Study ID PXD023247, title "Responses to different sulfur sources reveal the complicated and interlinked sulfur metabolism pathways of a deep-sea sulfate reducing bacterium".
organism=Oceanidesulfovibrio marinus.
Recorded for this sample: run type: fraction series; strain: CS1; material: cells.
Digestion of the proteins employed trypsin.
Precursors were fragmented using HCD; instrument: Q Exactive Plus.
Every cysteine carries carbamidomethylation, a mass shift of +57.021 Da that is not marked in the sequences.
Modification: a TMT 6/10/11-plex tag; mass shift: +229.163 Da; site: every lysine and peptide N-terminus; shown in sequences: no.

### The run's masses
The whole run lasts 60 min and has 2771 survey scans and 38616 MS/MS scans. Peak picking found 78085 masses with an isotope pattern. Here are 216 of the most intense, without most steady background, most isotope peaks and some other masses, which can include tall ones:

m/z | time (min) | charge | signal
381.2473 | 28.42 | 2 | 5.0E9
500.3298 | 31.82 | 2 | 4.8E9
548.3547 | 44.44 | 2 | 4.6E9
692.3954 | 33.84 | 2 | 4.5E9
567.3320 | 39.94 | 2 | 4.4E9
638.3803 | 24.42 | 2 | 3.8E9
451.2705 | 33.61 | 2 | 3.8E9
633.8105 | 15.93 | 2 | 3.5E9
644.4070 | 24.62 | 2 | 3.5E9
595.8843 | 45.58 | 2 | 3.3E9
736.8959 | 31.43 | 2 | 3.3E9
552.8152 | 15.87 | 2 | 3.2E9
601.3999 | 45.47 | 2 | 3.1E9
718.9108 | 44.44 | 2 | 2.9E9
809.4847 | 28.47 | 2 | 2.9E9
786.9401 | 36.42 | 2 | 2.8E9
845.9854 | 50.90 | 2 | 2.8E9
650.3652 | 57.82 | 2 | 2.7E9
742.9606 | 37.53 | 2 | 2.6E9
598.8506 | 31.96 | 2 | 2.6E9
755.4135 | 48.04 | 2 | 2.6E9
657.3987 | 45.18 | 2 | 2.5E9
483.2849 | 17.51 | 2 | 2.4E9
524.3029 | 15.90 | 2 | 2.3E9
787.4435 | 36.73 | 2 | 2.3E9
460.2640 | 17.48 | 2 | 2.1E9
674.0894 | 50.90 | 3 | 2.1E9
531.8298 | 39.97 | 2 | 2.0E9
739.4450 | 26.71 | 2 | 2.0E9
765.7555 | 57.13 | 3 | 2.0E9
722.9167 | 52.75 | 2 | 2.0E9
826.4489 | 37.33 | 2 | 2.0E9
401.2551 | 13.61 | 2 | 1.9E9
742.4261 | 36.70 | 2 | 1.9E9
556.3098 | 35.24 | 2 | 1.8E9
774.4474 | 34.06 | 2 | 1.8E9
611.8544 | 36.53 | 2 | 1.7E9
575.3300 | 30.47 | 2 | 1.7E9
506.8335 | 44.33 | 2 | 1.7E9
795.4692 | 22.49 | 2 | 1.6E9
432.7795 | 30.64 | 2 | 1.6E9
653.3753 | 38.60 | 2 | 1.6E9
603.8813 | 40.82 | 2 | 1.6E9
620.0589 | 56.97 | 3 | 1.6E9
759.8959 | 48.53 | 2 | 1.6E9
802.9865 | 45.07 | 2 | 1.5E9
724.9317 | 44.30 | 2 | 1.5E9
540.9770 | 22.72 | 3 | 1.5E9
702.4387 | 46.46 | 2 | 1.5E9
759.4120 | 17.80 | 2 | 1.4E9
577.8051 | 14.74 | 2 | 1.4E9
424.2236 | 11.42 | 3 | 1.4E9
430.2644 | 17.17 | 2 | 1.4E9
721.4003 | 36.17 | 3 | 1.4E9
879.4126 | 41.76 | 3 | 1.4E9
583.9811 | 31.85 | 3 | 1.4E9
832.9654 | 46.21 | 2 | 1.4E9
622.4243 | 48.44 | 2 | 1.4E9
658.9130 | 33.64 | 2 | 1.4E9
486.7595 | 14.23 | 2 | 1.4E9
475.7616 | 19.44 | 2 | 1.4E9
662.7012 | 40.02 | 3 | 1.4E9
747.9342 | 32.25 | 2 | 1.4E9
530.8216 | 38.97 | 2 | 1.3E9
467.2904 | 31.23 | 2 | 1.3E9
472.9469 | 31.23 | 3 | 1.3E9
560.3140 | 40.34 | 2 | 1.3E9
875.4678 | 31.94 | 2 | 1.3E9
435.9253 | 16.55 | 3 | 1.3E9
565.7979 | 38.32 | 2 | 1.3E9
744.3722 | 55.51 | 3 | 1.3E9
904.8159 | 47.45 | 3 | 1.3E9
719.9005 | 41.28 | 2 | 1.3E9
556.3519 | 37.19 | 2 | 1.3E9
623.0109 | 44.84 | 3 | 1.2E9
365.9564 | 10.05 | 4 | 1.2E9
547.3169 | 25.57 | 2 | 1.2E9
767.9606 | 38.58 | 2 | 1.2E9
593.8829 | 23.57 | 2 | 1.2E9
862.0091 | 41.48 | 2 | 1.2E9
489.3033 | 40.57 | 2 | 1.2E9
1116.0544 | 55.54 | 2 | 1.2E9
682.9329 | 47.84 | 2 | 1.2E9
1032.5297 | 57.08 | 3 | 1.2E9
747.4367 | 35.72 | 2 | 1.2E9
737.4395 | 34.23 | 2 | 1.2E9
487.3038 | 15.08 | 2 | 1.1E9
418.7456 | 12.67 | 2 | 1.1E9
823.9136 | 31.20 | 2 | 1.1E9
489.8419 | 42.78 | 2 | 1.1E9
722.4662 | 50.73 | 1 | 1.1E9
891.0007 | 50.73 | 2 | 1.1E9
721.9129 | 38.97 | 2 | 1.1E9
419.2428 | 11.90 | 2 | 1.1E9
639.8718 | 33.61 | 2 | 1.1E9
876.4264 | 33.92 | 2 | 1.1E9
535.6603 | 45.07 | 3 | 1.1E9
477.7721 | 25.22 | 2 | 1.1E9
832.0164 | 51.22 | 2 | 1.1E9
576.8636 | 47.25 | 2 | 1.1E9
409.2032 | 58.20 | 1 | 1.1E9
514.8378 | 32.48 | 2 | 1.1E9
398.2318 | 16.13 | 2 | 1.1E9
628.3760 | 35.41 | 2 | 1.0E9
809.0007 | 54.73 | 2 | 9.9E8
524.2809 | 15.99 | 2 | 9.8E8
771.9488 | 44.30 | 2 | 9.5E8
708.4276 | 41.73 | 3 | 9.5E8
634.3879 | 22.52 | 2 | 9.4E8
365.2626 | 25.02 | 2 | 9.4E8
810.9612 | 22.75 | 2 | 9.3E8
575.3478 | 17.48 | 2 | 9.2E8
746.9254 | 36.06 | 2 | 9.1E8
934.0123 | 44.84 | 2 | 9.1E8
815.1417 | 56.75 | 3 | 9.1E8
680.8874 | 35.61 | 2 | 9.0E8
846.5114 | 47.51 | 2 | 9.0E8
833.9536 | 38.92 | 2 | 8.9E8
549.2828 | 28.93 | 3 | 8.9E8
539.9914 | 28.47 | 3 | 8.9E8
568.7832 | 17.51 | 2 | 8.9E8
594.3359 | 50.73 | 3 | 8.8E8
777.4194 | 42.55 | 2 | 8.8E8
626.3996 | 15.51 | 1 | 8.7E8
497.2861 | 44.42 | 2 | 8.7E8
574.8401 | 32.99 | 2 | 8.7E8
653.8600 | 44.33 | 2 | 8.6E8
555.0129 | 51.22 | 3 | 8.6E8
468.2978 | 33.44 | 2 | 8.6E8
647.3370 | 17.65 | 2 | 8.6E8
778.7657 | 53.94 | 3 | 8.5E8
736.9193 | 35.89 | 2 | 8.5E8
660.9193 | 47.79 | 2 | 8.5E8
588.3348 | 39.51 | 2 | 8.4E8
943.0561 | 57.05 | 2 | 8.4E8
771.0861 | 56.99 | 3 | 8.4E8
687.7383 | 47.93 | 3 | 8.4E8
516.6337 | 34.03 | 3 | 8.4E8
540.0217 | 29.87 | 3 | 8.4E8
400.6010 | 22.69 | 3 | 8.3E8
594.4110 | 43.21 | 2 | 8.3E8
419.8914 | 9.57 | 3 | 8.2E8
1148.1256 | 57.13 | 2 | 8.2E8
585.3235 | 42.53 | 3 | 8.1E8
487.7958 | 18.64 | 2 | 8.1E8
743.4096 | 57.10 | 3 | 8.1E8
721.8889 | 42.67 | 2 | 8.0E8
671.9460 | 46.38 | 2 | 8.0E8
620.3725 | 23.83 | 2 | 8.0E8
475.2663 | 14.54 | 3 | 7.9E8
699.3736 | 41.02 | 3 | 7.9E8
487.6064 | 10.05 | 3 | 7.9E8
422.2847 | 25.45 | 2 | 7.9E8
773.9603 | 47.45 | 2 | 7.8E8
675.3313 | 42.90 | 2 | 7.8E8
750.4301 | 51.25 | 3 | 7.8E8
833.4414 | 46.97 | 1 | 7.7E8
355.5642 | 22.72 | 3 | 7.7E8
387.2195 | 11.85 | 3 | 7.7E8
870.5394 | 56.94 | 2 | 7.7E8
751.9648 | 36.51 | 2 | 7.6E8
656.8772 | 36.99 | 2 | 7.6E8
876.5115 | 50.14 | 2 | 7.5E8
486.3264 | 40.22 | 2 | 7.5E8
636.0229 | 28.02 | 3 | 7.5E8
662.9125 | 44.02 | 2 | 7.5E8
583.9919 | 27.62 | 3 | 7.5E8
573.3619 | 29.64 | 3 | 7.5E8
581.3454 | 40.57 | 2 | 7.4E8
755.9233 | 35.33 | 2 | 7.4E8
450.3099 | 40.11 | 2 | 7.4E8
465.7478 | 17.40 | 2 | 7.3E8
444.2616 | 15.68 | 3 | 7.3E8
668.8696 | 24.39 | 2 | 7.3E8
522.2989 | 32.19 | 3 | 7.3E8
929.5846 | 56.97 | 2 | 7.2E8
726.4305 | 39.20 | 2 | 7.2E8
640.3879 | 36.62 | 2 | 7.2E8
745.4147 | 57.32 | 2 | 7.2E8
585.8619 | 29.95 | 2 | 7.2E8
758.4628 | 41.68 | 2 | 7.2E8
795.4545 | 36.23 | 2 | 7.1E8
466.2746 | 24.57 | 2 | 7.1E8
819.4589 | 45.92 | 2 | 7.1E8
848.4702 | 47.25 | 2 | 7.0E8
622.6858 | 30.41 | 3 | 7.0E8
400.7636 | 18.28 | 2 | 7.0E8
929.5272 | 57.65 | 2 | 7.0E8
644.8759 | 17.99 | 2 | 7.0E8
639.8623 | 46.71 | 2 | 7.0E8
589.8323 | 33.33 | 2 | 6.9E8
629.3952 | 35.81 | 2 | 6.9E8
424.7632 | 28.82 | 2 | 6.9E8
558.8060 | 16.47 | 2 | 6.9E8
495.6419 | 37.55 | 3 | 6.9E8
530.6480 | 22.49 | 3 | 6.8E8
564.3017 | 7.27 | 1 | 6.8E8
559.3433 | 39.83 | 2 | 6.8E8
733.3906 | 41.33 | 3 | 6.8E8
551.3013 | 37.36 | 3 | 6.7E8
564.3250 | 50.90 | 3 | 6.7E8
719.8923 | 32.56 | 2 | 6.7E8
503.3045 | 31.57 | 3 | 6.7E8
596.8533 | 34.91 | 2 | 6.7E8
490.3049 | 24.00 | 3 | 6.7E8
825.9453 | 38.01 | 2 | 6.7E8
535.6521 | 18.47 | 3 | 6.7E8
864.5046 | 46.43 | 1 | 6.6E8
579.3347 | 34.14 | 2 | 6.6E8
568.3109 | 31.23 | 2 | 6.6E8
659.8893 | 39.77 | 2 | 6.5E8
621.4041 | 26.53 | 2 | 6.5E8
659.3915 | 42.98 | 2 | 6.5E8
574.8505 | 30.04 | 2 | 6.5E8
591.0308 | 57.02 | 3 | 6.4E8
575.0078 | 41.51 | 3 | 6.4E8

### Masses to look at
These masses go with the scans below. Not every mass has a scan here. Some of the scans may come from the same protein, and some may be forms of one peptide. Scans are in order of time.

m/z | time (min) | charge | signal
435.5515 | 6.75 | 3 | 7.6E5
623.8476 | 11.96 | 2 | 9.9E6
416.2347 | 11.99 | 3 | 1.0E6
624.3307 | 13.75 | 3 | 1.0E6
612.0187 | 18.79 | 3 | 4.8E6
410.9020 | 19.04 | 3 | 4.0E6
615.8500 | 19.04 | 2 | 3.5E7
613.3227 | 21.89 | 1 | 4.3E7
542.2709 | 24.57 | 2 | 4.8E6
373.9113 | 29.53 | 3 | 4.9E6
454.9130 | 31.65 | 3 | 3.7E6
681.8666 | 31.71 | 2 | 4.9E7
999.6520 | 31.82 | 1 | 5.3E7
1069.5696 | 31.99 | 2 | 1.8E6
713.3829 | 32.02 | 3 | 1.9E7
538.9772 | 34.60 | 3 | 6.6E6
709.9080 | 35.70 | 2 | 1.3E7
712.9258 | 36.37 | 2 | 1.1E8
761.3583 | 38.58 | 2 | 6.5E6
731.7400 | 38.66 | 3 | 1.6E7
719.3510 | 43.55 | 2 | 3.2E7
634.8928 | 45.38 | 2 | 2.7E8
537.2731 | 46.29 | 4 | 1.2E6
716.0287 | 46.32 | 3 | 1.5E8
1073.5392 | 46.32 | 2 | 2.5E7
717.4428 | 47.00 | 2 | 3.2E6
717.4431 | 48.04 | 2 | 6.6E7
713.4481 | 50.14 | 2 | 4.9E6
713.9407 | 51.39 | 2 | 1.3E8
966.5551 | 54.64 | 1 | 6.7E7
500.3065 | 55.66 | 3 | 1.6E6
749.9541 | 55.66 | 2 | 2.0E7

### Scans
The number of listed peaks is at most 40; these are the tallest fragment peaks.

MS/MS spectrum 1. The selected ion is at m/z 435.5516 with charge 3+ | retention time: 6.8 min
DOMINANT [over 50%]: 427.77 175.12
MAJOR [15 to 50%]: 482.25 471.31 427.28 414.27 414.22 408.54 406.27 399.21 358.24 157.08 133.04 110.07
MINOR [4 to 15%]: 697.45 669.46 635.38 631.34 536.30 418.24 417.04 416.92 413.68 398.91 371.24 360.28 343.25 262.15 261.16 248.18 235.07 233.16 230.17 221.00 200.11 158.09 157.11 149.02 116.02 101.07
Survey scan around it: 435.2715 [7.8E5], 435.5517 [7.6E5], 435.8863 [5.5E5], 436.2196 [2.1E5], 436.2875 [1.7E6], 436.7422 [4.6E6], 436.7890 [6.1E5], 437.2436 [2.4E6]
Possible peptides:
1. LQCQM(ox)HSR (99%)
Source protein: Zinc dependent phospholipase C (E8L03_11540, A0ABX6NG27)
Assigned peaks:
175.12: y1+
471.31: b2+
414.22: precursor-CH4SO+++
399.21: y3+
110.07: immonium H
133.04: immonium C(cam)
482.25: y4-CH4SO+
343.25: b1+
262.15: y2+
157.11: y1-H2O+
158.09: y1-NH3+
230.17: tag ion
101.07: immonium Q
631.34: b3+
200.11: y3++

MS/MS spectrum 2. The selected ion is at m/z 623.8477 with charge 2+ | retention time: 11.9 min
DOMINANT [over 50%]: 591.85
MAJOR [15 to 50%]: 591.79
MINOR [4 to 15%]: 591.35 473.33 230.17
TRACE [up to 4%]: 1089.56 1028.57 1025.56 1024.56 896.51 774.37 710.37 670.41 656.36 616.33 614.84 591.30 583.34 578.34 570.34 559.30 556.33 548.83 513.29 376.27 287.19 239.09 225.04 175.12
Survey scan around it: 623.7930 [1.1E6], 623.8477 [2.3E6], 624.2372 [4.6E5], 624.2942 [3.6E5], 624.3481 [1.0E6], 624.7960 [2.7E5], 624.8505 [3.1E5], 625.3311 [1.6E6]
Possible peptides:
1. GPEM(ox)NPK (90%)
Source protein: Formate dehydrogenase-N subunit alpha (fdnG, A0A6P1ZH23)
Assigned peaks:
591.85: precursor-CH4SO++
230.17: tag ion
473.33: y2+
287.19: b1+
513.29: b3+
614.84: precursor-H2O++
710.37: b5-CH4SO+
570.34: y3-NH3+
670.41: y4-CH4SO+
376.27: y1+
896.51: y6-CH4SO+
774.37: b5+

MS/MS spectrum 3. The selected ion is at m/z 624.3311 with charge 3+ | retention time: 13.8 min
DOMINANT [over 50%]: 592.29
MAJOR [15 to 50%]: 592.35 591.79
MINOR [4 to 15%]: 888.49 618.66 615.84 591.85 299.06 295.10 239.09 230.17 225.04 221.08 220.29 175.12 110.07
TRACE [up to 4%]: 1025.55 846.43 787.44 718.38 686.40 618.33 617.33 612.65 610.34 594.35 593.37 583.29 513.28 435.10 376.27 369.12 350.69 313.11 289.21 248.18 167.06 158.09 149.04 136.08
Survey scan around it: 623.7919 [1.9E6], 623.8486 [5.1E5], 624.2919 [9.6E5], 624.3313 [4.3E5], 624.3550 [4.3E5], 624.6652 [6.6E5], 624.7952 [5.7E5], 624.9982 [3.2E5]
Possible peptides:
1. AMGQTQHTTGVQNIR (95%)
Source protein: Formate dehydrogenase-N subunit alpha (fdnG, A0A6P1ZH23)
Assigned peaks:
175.12: y1+
110.07: immonium H
230.17: tag ion
618.66: precursor-NH3+++
888.49: y8+
846.43: b6+
787.44: y7+
618.33: precursor-H2O+++
617.33: b4+
686.40: y6+
718.38: b5+
1025.55: y9+
513.28: y9++
158.09: y1-NH3+

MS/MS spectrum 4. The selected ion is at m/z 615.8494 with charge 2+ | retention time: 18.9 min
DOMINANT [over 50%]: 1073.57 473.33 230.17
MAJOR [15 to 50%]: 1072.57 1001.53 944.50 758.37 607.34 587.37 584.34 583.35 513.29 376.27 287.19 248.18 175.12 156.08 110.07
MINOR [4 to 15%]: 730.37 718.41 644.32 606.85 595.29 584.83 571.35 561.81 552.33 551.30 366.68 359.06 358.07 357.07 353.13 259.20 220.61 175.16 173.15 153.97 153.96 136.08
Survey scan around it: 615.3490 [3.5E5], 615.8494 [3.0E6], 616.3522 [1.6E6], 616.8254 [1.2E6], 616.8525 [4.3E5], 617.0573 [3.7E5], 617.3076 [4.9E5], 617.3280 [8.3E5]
Relative to scan 2, the neutral mass is about 16.00 Da lighter. Shared peaks include scan 2's b1+, b3+, y1+ and y2+. Moved by the same mass: that scan's b5+ to 758.37.
Possible peptides:
1. GPEMNPK (99%)
Source protein: Formate dehydrogenase-N subunit alpha (fdnG, A0A6P1ZH23)
Assigned peaks:
230.17: tag ion
473.33: y2+
758.37: b5+
287.19: b1+
513.29: b3+
607.34: precursor-NH3++
376.27: y1+
944.50: y6+
587.37: y3+
644.32: b4+
718.41: y4+
606.85: precursor-H2O++
730.37: a5+
259.20: a1+

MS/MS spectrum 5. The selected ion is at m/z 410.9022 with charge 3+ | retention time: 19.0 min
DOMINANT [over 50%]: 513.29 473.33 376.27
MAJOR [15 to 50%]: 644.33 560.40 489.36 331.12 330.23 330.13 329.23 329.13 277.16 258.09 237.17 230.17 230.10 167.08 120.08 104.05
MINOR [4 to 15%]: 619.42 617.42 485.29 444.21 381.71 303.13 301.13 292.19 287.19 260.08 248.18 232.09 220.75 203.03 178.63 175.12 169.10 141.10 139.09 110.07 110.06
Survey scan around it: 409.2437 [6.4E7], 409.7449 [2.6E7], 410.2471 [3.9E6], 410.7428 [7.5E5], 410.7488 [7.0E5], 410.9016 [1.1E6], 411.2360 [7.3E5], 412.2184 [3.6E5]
Same neutral mass as scan 4, in a different charge state and at about the same time. The peaks in common include scan 4's b1+, b3+, b4+, y1+ and y2+.
Possible peptides:
1. GPEMNPK (99%)
Source protein: Formate dehydrogenase-N subunit alpha (fdnG, A0A6P1ZH23)
Assigned peaks:
376.27: y1+
473.33: y2+
513.29: b3+
230.17: tag ion
237.17: y2++
104.05: immonium M
644.33: b4+
485.29: a3+
287.19: b1+

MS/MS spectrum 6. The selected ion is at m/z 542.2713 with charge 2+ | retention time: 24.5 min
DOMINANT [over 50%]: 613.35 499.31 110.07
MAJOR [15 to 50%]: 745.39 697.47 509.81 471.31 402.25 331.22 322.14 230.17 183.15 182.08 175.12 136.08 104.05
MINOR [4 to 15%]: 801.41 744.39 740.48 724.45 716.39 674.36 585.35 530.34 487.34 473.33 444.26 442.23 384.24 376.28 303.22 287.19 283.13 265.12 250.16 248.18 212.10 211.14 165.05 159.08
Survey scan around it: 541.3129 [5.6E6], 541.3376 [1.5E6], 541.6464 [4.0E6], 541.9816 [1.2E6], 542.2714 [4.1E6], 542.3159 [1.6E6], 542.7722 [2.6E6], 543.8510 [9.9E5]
Possible peptides:
1. TAPNMGTY (99%)
Source protein: BMP family ABC transporter substrate-binding protein (E8L03_18100, A0ABX6NJ83)
Assigned peaks:
499.31: b3+
613.35: b4+
331.22: b1+
471.31: a3+
104.05: immonium M
402.25: b2+
230.17: tag ion
182.08: y1+
136.08: immonium Y
322.14: y3-H2O+
801.41: b6+
744.39: b5+
716.39: a5+
283.13: y2+
159.08: int. GT
265.12: y2-H2O+
384.24: b2-H2O+
303.22: a1+
585.35: a4+
212.10: int. PN

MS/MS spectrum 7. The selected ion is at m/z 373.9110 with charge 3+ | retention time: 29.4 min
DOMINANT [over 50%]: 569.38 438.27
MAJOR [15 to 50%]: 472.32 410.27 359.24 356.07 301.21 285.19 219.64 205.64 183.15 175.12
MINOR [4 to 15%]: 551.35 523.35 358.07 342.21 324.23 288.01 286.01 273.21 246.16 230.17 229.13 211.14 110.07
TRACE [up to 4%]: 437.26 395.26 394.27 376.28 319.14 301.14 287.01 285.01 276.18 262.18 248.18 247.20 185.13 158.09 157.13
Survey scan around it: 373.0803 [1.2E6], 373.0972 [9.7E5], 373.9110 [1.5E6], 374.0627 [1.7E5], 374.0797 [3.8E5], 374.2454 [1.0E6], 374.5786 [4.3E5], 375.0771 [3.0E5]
Possible peptides:
1. AHLPILAR (99%)
Source protein: Pyridine nucleotide-disulfide oxidoreductase (DQK91_19245, A0A6P1ZDZ0)
Assigned peaks:
438.27: b2+
569.38: y5+
359.24: y3+
183.15: int. LP-CO
301.21: b1+
285.19: y5++
472.32: y4+
175.12: y1+
219.64: b2++
211.14: int. LP
551.35: b3+
110.07: immonium H
230.17: tag ion
246.16: y2+
523.35: a3+
273.21: a1+
229.13: y2-NH3+
324.23: int. LPI
342.21: y3-NH3+
158.09: y1-NH3+
276.18: b3++
185.13: int. LA
395.26: int. PILA
157.13: int. LA-CO

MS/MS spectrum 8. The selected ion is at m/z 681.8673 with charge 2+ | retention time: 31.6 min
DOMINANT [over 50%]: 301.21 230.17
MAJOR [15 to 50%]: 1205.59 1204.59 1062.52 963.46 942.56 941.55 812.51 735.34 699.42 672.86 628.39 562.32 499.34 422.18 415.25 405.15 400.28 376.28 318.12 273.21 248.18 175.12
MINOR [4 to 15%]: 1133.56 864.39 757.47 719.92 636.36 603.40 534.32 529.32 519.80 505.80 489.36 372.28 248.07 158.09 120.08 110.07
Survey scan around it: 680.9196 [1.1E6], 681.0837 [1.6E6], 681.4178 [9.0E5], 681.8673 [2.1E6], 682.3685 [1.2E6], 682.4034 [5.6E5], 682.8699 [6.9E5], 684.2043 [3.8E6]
Possible peptides:
1. AVVEALESCR (99%)
Source protein: PLP-dependent lyase/thiolase (E8L03_10565, A0ABX6NIB1)
Assigned peaks:
230.17: tag ion
301.21: b1+
175.12: y1+
422.18: y3+
400.28: b2+
699.42: b5+
628.39: b4+
942.56: b7+ iso1
735.34: y6+
941.55: b7+
963.46: y8+
1062.52: y9+
812.51: b6+
499.34: b3+
318.12: y2-NH3+
273.21: a1+
405.15: y3-NH3+
672.86: precursor-H2O++
372.28: a2+
864.39: y7+
158.09: y1-NH3+
248.07: int. SC

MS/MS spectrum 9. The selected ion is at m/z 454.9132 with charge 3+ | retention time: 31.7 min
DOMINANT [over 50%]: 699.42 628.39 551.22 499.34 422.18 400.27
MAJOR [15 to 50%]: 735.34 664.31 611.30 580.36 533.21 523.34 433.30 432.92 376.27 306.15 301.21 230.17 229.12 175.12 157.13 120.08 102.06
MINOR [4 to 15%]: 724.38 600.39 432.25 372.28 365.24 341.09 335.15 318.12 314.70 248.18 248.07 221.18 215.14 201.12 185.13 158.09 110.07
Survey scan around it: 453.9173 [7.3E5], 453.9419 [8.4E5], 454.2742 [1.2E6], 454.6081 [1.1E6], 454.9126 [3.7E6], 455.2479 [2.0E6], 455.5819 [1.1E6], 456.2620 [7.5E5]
The same neutral mass as scan 8, in a different charge state and at about the same time. Recurring here: scan 8's b1+, b2+, b3+, b4+, b5+, y1+, y3+ and y6+.
Possible peptides:
1. AVVEALESCR (99%)
Source protein: PLP-dependent lyase/thiolase (E8L03_10565, A0ABX6NIB1)
Assigned peaks:
551.22: y4+
628.39: b4+
400.27: b2+
422.18: y3+
699.42: b5+
499.34: b3+
175.12: y1+
102.06: immonium E
664.31: y5+
230.17: tag ion
735.34: y6+
301.21: b1+
533.21: y4-H2O+
157.13: int. AL-CO
229.12: int. VE
318.12: y2-NH3+
158.09: y1-NH3+
372.28: a2+
600.39: a4+
335.15: y2+
185.13: int. AL
248.07: int. SC
201.12: int. VE-CO

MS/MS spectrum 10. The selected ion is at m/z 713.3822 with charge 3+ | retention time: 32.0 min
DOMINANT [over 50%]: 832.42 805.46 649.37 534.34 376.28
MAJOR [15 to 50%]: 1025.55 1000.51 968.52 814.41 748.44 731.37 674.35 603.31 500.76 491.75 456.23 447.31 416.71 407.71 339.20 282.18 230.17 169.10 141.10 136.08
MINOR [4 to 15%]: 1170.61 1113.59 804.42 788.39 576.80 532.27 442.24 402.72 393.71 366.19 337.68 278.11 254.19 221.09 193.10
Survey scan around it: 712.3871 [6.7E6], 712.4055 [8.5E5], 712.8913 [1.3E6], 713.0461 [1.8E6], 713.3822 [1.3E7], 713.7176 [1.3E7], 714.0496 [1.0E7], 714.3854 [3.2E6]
Possible peptides:
1. AACAAGTPAIGYGVDSAK (99%)
Source protein: BMP family ABC transporter substrate-binding protein (E8L03_18100, A0ABX6NJ83)
Assigned peaks:
832.42: b7+
649.37: y4+
534.34: y3+
805.46: y6+
376.28: y1+
1025.55: y8+
169.10: int. PA
136.08: immonium Y
447.31: y2+
1000.51: b9+
731.37: b6+
674.35: b5+
748.44: y5+
814.41: b7-H2O+
603.31: b4+
339.20: int. PAIG
282.18: int. PAI
230.17: tag ion
968.52: y7+
141.10: int. PA-CO
1170.61: b11+
804.42: a7+
1113.59: b10+
221.09: int. GY
278.11: int. GYG
532.27: b3+
193.10: int. GY-CO

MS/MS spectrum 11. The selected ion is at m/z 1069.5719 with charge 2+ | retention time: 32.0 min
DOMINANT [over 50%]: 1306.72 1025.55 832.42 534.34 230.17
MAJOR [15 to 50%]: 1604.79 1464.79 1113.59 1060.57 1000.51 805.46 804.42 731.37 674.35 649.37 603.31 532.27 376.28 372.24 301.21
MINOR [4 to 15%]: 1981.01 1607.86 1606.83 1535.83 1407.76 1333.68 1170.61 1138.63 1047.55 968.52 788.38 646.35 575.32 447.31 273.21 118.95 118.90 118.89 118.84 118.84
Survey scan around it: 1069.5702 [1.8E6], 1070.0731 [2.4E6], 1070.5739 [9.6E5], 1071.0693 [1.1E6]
The same neutral mass as scan 10, in a different charge state and at about the same time. Shared peaks include scan 10's b11+, y1+, y2+, y3+, y4+, y6+, y7+ and y8+.
Possible peptides:
1. AACAAGTPAIGYGVDSAK (99%)
Source protein: BMP family ABC transporter substrate-binding protein (E8L03_18100, A0ABX6NJ83)
Assigned peaks:
534.34: y3+
832.42: b7+
1306.72: y11+
1025.55: y8+
230.17: tag ion
674.35: b5+
376.28: y1+
603.31: b4+
731.37: b6+
1060.57: precursor-H2O++
1113.59: b10+
301.21: b1+
372.24: b2+
532.27: b3+
805.46: y6+
804.42: a7+
649.37: y4+
1000.51: b9+
1464.79: y13+
1604.79: b15+
447.31: y2+
1535.83: y14+
1138.63: y9+
968.52: y7+
273.21: a1+
575.32: a4+
1333.68: b12+
1170.61: b11+
1407.76: y12+
646.35: a5+

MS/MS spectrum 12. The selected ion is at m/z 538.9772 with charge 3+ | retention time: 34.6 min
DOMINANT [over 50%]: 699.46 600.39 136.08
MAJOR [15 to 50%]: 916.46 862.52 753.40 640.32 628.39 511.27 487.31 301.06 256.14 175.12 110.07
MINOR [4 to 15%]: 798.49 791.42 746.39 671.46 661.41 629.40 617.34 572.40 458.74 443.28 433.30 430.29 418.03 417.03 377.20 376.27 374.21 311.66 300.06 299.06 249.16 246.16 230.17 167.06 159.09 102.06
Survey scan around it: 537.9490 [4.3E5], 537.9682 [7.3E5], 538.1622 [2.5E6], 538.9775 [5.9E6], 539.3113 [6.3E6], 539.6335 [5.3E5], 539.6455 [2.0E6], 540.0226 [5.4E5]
Possible peptides:
1. SLGLVYIEHQAR (99%)
Source protein: Formate dehydrogenase-N subunit alpha (fdnG, A0A6P1ZH23)
Assigned peaks:
136.08: immonium Y
600.39: b4+
699.46: b5+
640.32: y5+
511.27: y4+
487.31: b3+
753.40: y6+
916.46: y7+
862.52: b6+
110.07: immonium H
175.12: y1+
256.14: y4++
374.21: y3+
572.40: a4+
230.17: tag ion
458.74: y7++
311.66: y5-H2O++
377.20: y6++
246.16: y2+
102.06: immonium E
671.46: a5+
430.29: b2+

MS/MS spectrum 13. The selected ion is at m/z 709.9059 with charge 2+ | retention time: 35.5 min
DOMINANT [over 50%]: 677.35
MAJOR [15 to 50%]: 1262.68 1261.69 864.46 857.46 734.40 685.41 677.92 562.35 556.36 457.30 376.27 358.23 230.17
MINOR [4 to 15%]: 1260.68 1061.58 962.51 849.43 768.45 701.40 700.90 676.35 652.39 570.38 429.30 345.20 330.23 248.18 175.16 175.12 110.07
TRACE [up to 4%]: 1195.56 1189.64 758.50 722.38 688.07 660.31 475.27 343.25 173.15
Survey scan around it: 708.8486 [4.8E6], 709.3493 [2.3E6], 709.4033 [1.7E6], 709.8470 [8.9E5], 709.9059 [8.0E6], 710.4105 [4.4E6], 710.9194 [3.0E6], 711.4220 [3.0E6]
Possible peptides:
1. QVLDGDWK (99%)
Source protein: BMP family ABC transporter substrate-binding protein (E8L03_18100, A0ABX6NJ83)
Assigned peaks:
562.35: y2+
230.17: tag ion
358.23: b1+
685.41: b4+
857.46: b6+
457.30: b2+
734.40: y4+
376.27: y1+
962.51: y6+
330.23: a1+
1061.58: y7+
570.38: b3+
849.43: y5+
429.30: a2+
700.90: precursor-H2O++

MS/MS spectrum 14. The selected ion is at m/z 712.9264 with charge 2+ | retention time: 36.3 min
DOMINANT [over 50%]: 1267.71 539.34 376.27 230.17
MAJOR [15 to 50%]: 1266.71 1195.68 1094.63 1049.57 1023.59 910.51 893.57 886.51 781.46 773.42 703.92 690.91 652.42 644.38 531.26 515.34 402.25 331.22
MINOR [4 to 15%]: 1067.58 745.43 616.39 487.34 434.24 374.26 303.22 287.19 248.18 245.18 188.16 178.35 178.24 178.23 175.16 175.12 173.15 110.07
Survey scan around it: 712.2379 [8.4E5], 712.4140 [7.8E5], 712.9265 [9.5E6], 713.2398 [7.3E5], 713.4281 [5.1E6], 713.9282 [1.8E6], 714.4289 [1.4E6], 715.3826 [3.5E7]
Possible peptides:
1. TALEEIYK (99%)
Source protein: Formate dehydrogenase-N subunit alpha (fdnG, A0A6P1ZH23)
Assigned peaks:
230.17: tag ion
376.27: y1+
539.34: y2+
773.42: b5+
402.25: b2+
331.22: b1+
703.92: precursor-H2O++
515.34: b3+
644.38: b4+
886.51: b6+
910.51: y5+
652.42: y3+
781.46: y4+
1094.63: y7+
1023.59: y6+
1049.57: b7+
303.22: a1+
374.26: a2+
487.34: a3+
745.43: a5+
616.39: a4+

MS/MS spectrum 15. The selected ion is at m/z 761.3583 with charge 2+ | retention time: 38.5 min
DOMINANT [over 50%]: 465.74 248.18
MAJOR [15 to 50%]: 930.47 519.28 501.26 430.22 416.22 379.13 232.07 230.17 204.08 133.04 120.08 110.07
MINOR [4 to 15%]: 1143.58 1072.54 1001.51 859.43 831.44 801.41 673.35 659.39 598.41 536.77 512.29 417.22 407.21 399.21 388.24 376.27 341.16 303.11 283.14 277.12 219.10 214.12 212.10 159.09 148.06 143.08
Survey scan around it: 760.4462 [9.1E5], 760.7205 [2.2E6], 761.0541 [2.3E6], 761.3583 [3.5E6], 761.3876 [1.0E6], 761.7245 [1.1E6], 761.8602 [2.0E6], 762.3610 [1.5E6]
Possible peptides:
1. SAMPGWAAAACAE (99%)
Source protein: Pyridine nucleotide-disulfide oxidoreductase (DQK91_19245, A0A6P1ZDZ0)
Assigned peaks:
519.28: b3+
230.17: tag ion
379.13: y3+
930.47: b7+
133.04: immonium C(cam)
673.35: b5+
1001.51: b8+
159.09: immonium W
859.43: b6+
1072.54: b9+
388.24: b2+
303.11: int. AAC
219.10: y2+
1143.58: b10+
341.16: int. PGW
148.06: y1+
214.12: int. AAA
831.44: a6+

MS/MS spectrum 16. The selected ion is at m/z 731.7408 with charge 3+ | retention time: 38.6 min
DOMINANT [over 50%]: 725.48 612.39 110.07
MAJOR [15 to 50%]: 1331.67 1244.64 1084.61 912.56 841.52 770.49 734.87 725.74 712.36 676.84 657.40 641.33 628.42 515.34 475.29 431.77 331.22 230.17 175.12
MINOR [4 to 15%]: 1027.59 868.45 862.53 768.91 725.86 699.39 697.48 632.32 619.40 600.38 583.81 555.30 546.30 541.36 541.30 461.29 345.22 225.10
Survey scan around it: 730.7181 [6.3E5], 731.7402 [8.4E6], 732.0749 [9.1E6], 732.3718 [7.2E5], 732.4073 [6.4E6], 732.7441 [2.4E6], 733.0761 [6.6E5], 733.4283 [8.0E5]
Possible peptides:
1. TPLAIHSCGDAALGAAIVAR (99%)
Source protein: PLP-dependent lyase/thiolase (E8L03_10565, A0ABX6NIB1)
Assigned peaks:
110.07: immonium H
725.48: b5+
612.39: b4+
641.33: b10++
657.40: y7+
431.77: b6++
676.84: b11++
1331.67: y14+
712.36: b12++
912.56: y10+
770.49: y8+
475.29: b7++
725.74: precursor-H2O+++
331.22: b1+
1244.64: y13+
841.52: y9+
175.12: y1+
1084.61: y12+
230.17: tag ion
734.87: y15++
225.10: int. HS
862.53: b6+
555.30: b8++
541.36: b3+
697.48: a5+
546.30: b8-H2O++
725.86: y15-H2O++
768.91: b13++
1027.59: y11+
632.32: b10-H2O++
868.45: b16++
600.38: y6+
345.22: y3+
583.81: b9++

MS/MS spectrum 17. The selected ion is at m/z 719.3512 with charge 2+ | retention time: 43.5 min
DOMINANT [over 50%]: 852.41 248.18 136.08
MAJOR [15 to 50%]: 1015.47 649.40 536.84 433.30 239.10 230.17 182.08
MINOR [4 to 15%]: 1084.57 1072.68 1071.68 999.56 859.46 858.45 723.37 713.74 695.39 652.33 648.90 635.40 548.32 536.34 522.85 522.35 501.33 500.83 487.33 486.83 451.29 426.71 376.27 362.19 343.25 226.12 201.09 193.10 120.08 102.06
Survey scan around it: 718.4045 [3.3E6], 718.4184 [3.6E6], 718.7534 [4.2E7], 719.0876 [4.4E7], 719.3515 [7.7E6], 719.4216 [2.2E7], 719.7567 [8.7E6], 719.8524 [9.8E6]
Possible peptides:
1. MYQAEYLAGY (99%)
Source protein: BMP family ABC transporter substrate-binding protein (E8L03_18100, A0ABX6NJ83)
Assigned peaks:
136.08: immonium Y
852.41: b5+
1015.47: b6+
182.08: y1+
230.17: tag ion
239.10: y2+
652.33: b3+
723.37: b4+
102.06: immonium E
201.09: int. AE

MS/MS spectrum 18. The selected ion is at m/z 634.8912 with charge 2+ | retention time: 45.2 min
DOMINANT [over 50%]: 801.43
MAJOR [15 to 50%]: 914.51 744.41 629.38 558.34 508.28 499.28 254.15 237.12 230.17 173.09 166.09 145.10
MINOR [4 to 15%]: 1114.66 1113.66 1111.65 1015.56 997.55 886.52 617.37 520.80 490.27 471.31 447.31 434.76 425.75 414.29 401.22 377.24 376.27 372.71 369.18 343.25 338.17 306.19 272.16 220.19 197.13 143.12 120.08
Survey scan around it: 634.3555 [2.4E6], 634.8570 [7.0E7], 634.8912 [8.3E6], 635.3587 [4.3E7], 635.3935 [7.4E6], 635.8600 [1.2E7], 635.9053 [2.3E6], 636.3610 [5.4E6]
Possible peptides:
1. FTRTSAK (30%)
Source protein: Formate dehydrogenase-N subunit alpha (fdnG, A0A6P1ZH23), if the peptide is right
Assigned peaks:
230.17: tag ion
120.08: immonium F
377.24: b1+
376.27: y1+
617.37: y4-H2O+
447.31: y2+

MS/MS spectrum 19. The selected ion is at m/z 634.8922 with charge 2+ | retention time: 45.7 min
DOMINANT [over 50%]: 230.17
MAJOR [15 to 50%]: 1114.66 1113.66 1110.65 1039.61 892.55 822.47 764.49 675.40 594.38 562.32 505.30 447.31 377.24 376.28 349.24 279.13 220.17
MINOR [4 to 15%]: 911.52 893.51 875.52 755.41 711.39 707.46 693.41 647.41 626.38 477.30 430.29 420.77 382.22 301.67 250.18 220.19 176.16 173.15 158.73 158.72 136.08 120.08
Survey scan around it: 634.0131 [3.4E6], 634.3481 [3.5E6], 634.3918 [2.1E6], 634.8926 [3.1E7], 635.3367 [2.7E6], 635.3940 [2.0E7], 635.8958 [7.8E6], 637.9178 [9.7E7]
Possible peptides:
1. FQGLFAK (90%)
Assigned peaks:
230.17: tag ion
377.24: b1+
376.28: y1+
447.31: y2+
505.30: b2+
764.49: y5+
594.38: y3+
675.40: b4+
892.55: y6+
562.32: b3+
349.24: a1+
822.47: b5+
430.29: y2-NH3+
893.51: b6+
707.46: y4+
626.38: precursor-NH3++
120.08: immonium F
477.30: a2+
647.41: a4+
875.52: y6-NH3+

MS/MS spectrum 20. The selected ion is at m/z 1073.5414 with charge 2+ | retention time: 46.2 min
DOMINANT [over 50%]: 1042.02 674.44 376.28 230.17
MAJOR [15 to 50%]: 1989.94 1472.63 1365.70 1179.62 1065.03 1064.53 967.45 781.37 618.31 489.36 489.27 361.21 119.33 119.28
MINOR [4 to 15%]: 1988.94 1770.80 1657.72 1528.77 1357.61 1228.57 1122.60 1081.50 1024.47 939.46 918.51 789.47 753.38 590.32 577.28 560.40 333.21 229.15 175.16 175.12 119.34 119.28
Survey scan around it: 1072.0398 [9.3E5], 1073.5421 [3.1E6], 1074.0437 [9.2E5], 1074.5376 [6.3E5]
Possible peptides:
1. MQEYWGGFEDNAIK (99%)
Source protein: BMP family ABC transporter substrate-binding protein (E8L03_18100, A0ABX6NJ83)
Assigned peaks:
376.28: y1+
230.17: tag ion
674.44: y4+
618.31: b3+
781.37: b4+
1065.03: precursor-NH3++
1179.62: y9+
361.21: b1+
967.45: b5+
1472.63: b10+
489.36: y2+
489.27: b2+
1064.53: precursor-H2O++
1365.70: y10+
1770.80: b13+
560.40: y3+
789.47: y5+
1024.47: b6+
333.21: a1+
1528.77: y11+
1122.60: y8+
1657.72: b12+
590.32: y9++
939.46: a5+
1081.50: b7+
918.51: y6+
753.38: a4+
1228.57: b8+
1357.61: b9+

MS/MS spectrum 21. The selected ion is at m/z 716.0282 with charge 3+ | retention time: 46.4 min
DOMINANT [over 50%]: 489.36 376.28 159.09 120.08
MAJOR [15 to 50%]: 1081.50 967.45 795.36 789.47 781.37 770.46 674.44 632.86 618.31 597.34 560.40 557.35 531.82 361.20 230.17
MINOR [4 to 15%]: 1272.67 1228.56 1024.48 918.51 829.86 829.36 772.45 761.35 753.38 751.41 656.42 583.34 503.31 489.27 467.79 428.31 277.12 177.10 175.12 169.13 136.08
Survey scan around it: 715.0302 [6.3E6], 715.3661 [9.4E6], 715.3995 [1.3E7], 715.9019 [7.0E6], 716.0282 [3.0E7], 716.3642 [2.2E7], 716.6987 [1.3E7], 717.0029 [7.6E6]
Same neutral mass as scan 20, at another charge and at about the same time. Recurring here: scan 20's b7+, b8+, y1+, y2+, y3+, y4+, y5+ and y6+.
Possible peptides:
1. MQEYWGGFEDNAIK (99%)
Source protein: BMP family ABC transporter substrate-binding protein (E8L03_18100, A0ABX6NJ83)
Assigned peaks:
376.28: y1+
489.36: y2+
120.08: immonium F
159.09: immonium W
781.37: b4+
1081.50: b7+
230.17: tag ion
618.31: b3+
967.45: b5+
560.40: y3+
789.47: y5+
674.44: y4+
136.08: immonium Y
1024.48: b6+
489.27: b2+
277.12: int. FE
753.38: a4+
1228.56: b8+
918.51: y6+

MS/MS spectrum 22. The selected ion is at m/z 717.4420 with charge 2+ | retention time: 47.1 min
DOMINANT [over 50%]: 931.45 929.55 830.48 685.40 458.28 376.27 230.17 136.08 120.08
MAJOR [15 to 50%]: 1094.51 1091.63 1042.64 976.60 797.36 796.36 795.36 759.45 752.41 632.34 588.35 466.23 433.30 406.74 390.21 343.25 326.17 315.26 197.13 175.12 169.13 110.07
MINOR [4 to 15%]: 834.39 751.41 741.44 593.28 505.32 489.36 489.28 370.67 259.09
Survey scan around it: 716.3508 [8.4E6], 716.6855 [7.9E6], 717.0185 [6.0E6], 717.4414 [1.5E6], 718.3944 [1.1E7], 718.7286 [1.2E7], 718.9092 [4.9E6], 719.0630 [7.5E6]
Possible peptides:
1. IN(deam)TVTWLK (99%)
Source protein: BMP family ABC transporter substrate-binding protein (E8L03_18100, A0ABX6NJ83)
Assigned peaks:
458.28: b2+
230.17: tag ion
376.27: y1+
976.60: y6+
343.25: b1+
315.26: a1+
759.45: b5+
1091.63: y7+
741.44: b5-H2O+
489.36: y2+

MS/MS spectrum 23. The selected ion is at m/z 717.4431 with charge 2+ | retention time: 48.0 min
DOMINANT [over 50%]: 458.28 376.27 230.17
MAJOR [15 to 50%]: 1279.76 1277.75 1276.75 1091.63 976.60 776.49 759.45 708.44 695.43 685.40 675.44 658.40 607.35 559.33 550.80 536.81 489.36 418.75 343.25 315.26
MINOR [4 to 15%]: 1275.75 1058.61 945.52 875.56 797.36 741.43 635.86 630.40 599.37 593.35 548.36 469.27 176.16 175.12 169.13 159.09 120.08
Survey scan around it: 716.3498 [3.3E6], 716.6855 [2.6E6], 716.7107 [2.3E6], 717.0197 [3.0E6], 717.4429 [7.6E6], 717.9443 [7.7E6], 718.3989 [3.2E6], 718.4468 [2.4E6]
The same precursor as scan 22. Recurring here: scan 22's b1+, b2+, b5+, y1+, y2+, y6+ and y7+.
Possible peptides:
1. IN(deam)TVTWLK (99%)
Source protein: BMP family ABC transporter substrate-binding protein (E8L03_18100, A0ABX6NJ83)
Assigned peaks:
230.17: tag ion
376.27: y1+
458.28: b2+
343.25: b1+
776.49: y4+
489.36: y2+
976.60: y6+
315.26: a1+
658.40: b4+
559.33: b3+
675.44: y3+
708.44: precursor-H2O++
1091.63: y7+
759.45: b5+
1058.61: b7+
945.52: b6+
875.56: y5+
630.40: a4+
159.09: immonium W
741.43: b5-H2O+

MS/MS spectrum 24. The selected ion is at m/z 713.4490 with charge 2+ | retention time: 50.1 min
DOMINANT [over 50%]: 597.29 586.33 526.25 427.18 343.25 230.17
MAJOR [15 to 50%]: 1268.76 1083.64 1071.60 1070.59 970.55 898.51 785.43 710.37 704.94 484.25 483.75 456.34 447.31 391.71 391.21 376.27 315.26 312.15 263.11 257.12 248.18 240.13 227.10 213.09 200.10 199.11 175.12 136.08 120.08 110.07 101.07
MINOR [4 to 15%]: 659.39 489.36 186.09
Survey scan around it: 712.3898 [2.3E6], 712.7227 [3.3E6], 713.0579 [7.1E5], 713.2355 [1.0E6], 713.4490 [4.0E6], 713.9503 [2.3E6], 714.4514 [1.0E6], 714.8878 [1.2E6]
Possible peptides:
1. LINGYFLK (99%)
Source protein: Formate dehydrogenase-N subunit alpha (fdnG, A0A6P1ZH23)
Assigned peaks:
230.17: tag ion
343.25: b1+
376.27: y1+
970.55: y6+
136.08: immonium Y
456.34: b2+
120.08: immonium F
315.26: a1+
704.94: precursor-NH3++
1083.64: y7+
489.36: y2+

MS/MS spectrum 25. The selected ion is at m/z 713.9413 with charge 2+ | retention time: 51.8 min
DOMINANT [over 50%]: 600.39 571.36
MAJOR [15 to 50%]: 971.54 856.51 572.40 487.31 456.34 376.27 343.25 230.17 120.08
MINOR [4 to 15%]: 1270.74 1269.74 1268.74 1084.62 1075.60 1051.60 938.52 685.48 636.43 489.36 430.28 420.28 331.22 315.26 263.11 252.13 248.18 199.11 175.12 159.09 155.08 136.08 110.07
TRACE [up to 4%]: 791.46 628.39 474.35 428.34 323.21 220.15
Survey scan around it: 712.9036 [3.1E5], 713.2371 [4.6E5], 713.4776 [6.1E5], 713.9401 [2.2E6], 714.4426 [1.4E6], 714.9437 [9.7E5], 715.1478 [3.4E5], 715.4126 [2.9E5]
Relative to scan 24, this peptide measures about 0.98 Da heavier. Shared peaks include scan 24's b1+, b2+, y1+ and y2+. Moved by the same mass: scan 24's y6+ to 971.54, y7+ to 1084.62.
Possible peptides:
1. LIN(deam)GYFLK (99%)
Source protein: Formate dehydrogenase-N subunit alpha (fdnG, A0A6P1ZH23)
Assigned peaks:
600.39: a4+
571.36: b3+
230.17: tag ion
856.51: y5+
343.25: b1+
376.27: y1+
456.34: b2+
971.54: y6+
120.08: immonium F
315.26: a1+
489.36: y2+
1084.62: y7+
136.08: immonium Y
636.43: y3+
1051.60: b7+
938.52: b6+
428.34: a2+
791.46: b5+
628.39: b4+

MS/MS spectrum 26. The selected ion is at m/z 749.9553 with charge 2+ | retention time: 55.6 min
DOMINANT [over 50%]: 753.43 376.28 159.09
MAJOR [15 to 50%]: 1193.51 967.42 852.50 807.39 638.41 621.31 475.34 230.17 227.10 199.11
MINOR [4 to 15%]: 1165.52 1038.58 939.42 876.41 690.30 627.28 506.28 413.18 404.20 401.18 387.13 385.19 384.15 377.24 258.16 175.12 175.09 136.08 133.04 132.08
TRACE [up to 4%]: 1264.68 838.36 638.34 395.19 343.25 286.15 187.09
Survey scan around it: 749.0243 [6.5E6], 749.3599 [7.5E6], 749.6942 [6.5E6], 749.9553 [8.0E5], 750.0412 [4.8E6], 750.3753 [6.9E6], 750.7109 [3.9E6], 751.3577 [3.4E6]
Possible peptides:
1. LIEAEALELIR (60%)
Source protein: Hydroxyacid dehydrogenase (E8L03_08985, A0ABX6NFQ8), if the peptide is right
Assigned peaks:
638.41: b4-H2O+
230.17: tag ion
175.12: y1+
343.25: b1+

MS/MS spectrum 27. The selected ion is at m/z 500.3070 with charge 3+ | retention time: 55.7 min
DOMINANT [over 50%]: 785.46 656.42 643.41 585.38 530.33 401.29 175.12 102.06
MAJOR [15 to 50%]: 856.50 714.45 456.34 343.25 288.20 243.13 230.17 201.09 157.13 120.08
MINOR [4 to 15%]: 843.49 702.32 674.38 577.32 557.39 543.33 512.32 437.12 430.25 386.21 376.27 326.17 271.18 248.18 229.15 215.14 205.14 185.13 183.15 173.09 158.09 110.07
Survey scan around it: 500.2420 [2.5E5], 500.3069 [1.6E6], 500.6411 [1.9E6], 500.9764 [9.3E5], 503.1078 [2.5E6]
Possible peptides:
1. LIEAEALELIR (99%)
Source protein: Hydroxyacid dehydrogenase (E8L03_08985, A0ABX6NFQ8)
Assigned peaks:
530.33: y4+
585.38: b3+
785.46: b5+
102.06: immonium E
175.12: y1+
401.29: y3+
656.42: b4+
643.41: y5+
714.45: y6+
456.34: b2+
856.50: b6+
343.25: b1+
201.09: int. EA
230.17: tag ion
288.20: y2+
157.13: int. AL-CO
243.13: int. IE
271.18: y2-NH3+
185.13: int. AL
215.14: int. IE-CO
512.32: y4-H2O+
843.49: y7+
557.39: a3+
173.09: int. EA-CO
158.09: y1-NH3+

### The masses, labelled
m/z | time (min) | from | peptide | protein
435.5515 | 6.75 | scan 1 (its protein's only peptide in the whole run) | LQCQM(ox)HSR | Zinc dependent phospholipase C (A0ABX6NG27) (rests on one peptide)
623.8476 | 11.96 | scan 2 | GPEM(ox)NPK | fdnG
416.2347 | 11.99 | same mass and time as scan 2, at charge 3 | GPEM(ox)NPK | fdnG
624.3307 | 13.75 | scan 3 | AMGQTQHTTGVQNIR | fdnG
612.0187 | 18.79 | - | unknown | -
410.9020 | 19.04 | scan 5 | GPEMNPK | fdnG
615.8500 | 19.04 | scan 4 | GPEMNPK | fdnG
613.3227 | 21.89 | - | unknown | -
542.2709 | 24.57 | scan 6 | TAPNMGTY | BMP family ABC transporter substrate-binding protein (A0ABX6NJ83)
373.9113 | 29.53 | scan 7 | AHLPILAR | Pyridine nucleotide-disulfide oxidoreductase (A0A6P1ZDZ0)
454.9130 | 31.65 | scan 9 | AVVEALESCR | PLP-dependent lyase/thiolase (A0ABX6NIB1)
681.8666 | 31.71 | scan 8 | AVVEALESCR | PLP-dependent lyase/thiolase (A0ABX6NIB1)
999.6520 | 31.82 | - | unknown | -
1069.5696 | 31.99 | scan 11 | AACAAGTPAIGYGVDSAK | BMP family ABC transporter substrate-binding protein (A0ABX6NJ83)
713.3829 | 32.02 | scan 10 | AACAAGTPAIGYGVDSAK | BMP family ABC transporter substrate-binding protein (A0ABX6NJ83)
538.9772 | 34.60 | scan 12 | SLGLVYIEHQAR | fdnG
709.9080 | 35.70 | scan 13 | QVLDGDWK | BMP family ABC transporter substrate-binding protein (A0ABX6NJ83)
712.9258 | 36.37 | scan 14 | TALEEIYK | fdnG
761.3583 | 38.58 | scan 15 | SAMPGWAAAACAE | Pyridine nucleotide-disulfide oxidoreductase (A0A6P1ZDZ0)
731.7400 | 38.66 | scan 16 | TPLAIHSCGDAALGAAIVAR | PLP-dependent lyase/thiolase (A0ABX6NIB1)
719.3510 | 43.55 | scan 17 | MYQAEYLAGY | BMP family ABC transporter substrate-binding protein (A0ABX6NJ83)
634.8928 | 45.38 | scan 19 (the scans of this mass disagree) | FQGLFAK | -
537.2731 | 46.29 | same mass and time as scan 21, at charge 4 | MQEYWGGFEDNAIK | BMP family ABC transporter substrate-binding protein (A0ABX6NJ83)
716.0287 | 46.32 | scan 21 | MQEYWGGFEDNAIK | BMP family ABC transporter substrate-binding protein (A0ABX6NJ83)
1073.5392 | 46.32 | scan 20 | MQEYWGGFEDNAIK | BMP family ABC transporter substrate-binding protein (A0ABX6NJ83)
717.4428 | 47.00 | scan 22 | IN(deam)TVTWLK | BMP family ABC transporter substrate-binding protein (A0ABX6NJ83)
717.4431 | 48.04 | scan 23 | IN(deam)TVTWLK | BMP family ABC transporter substrate-binding protein (A0ABX6NJ83)
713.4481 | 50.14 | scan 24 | LINGYFLK | fdnG
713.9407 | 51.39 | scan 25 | LIN(deam)GYFLK | fdnG
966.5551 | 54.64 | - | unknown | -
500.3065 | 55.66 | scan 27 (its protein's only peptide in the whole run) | LIEAEALELIR | Hydroxyacid dehydrogenase (A0ABX6NFQ8) (rests on one peptide)
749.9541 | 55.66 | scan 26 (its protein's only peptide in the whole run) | LIEAEALELIR (uncertain) | Hydroxyacid dehydrogenase (A0ABX6NFQ8), if the peptide is right (rests on one peptide)

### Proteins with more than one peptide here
- Scans 2, 3, 4, 5, 12, 14, 24 and 25: 5 peptides of Formate dehydrogenase-N subunit alpha (fdnG, A0A6P1ZH23). These scans cover residues 180-191, 381-388, 405-419, 590-596 and 688-695 of its 1004 residues. Scan 18 may belong here too.
- Scans 6, 10, 11, 13, 17, 20, 21, 22 and 23: 6 peptides of BMP family ABC transporter substrate-binding protein (E8L03_18100, A0ABX6NJ83). These scans cover residues 127-134, 138-147, 195-202, 237-254 and 278-299 of its 370 residues.
- Scans 7 and 15: 2 peptides of Pyridine nucleotide-disulfide oxidoreductase (DQK91_19245, A0A6P1ZDZ0). These scans cover residues 99-106 and 454-466 of its 466 residues.
- Scans 8, 9 and 16: 2 peptides of PLP-dependent lyase/thiolase (E8L03_10565, A0ABX6NIB1). These scans cover residues 155-174 and 280-289 of its 490 residues.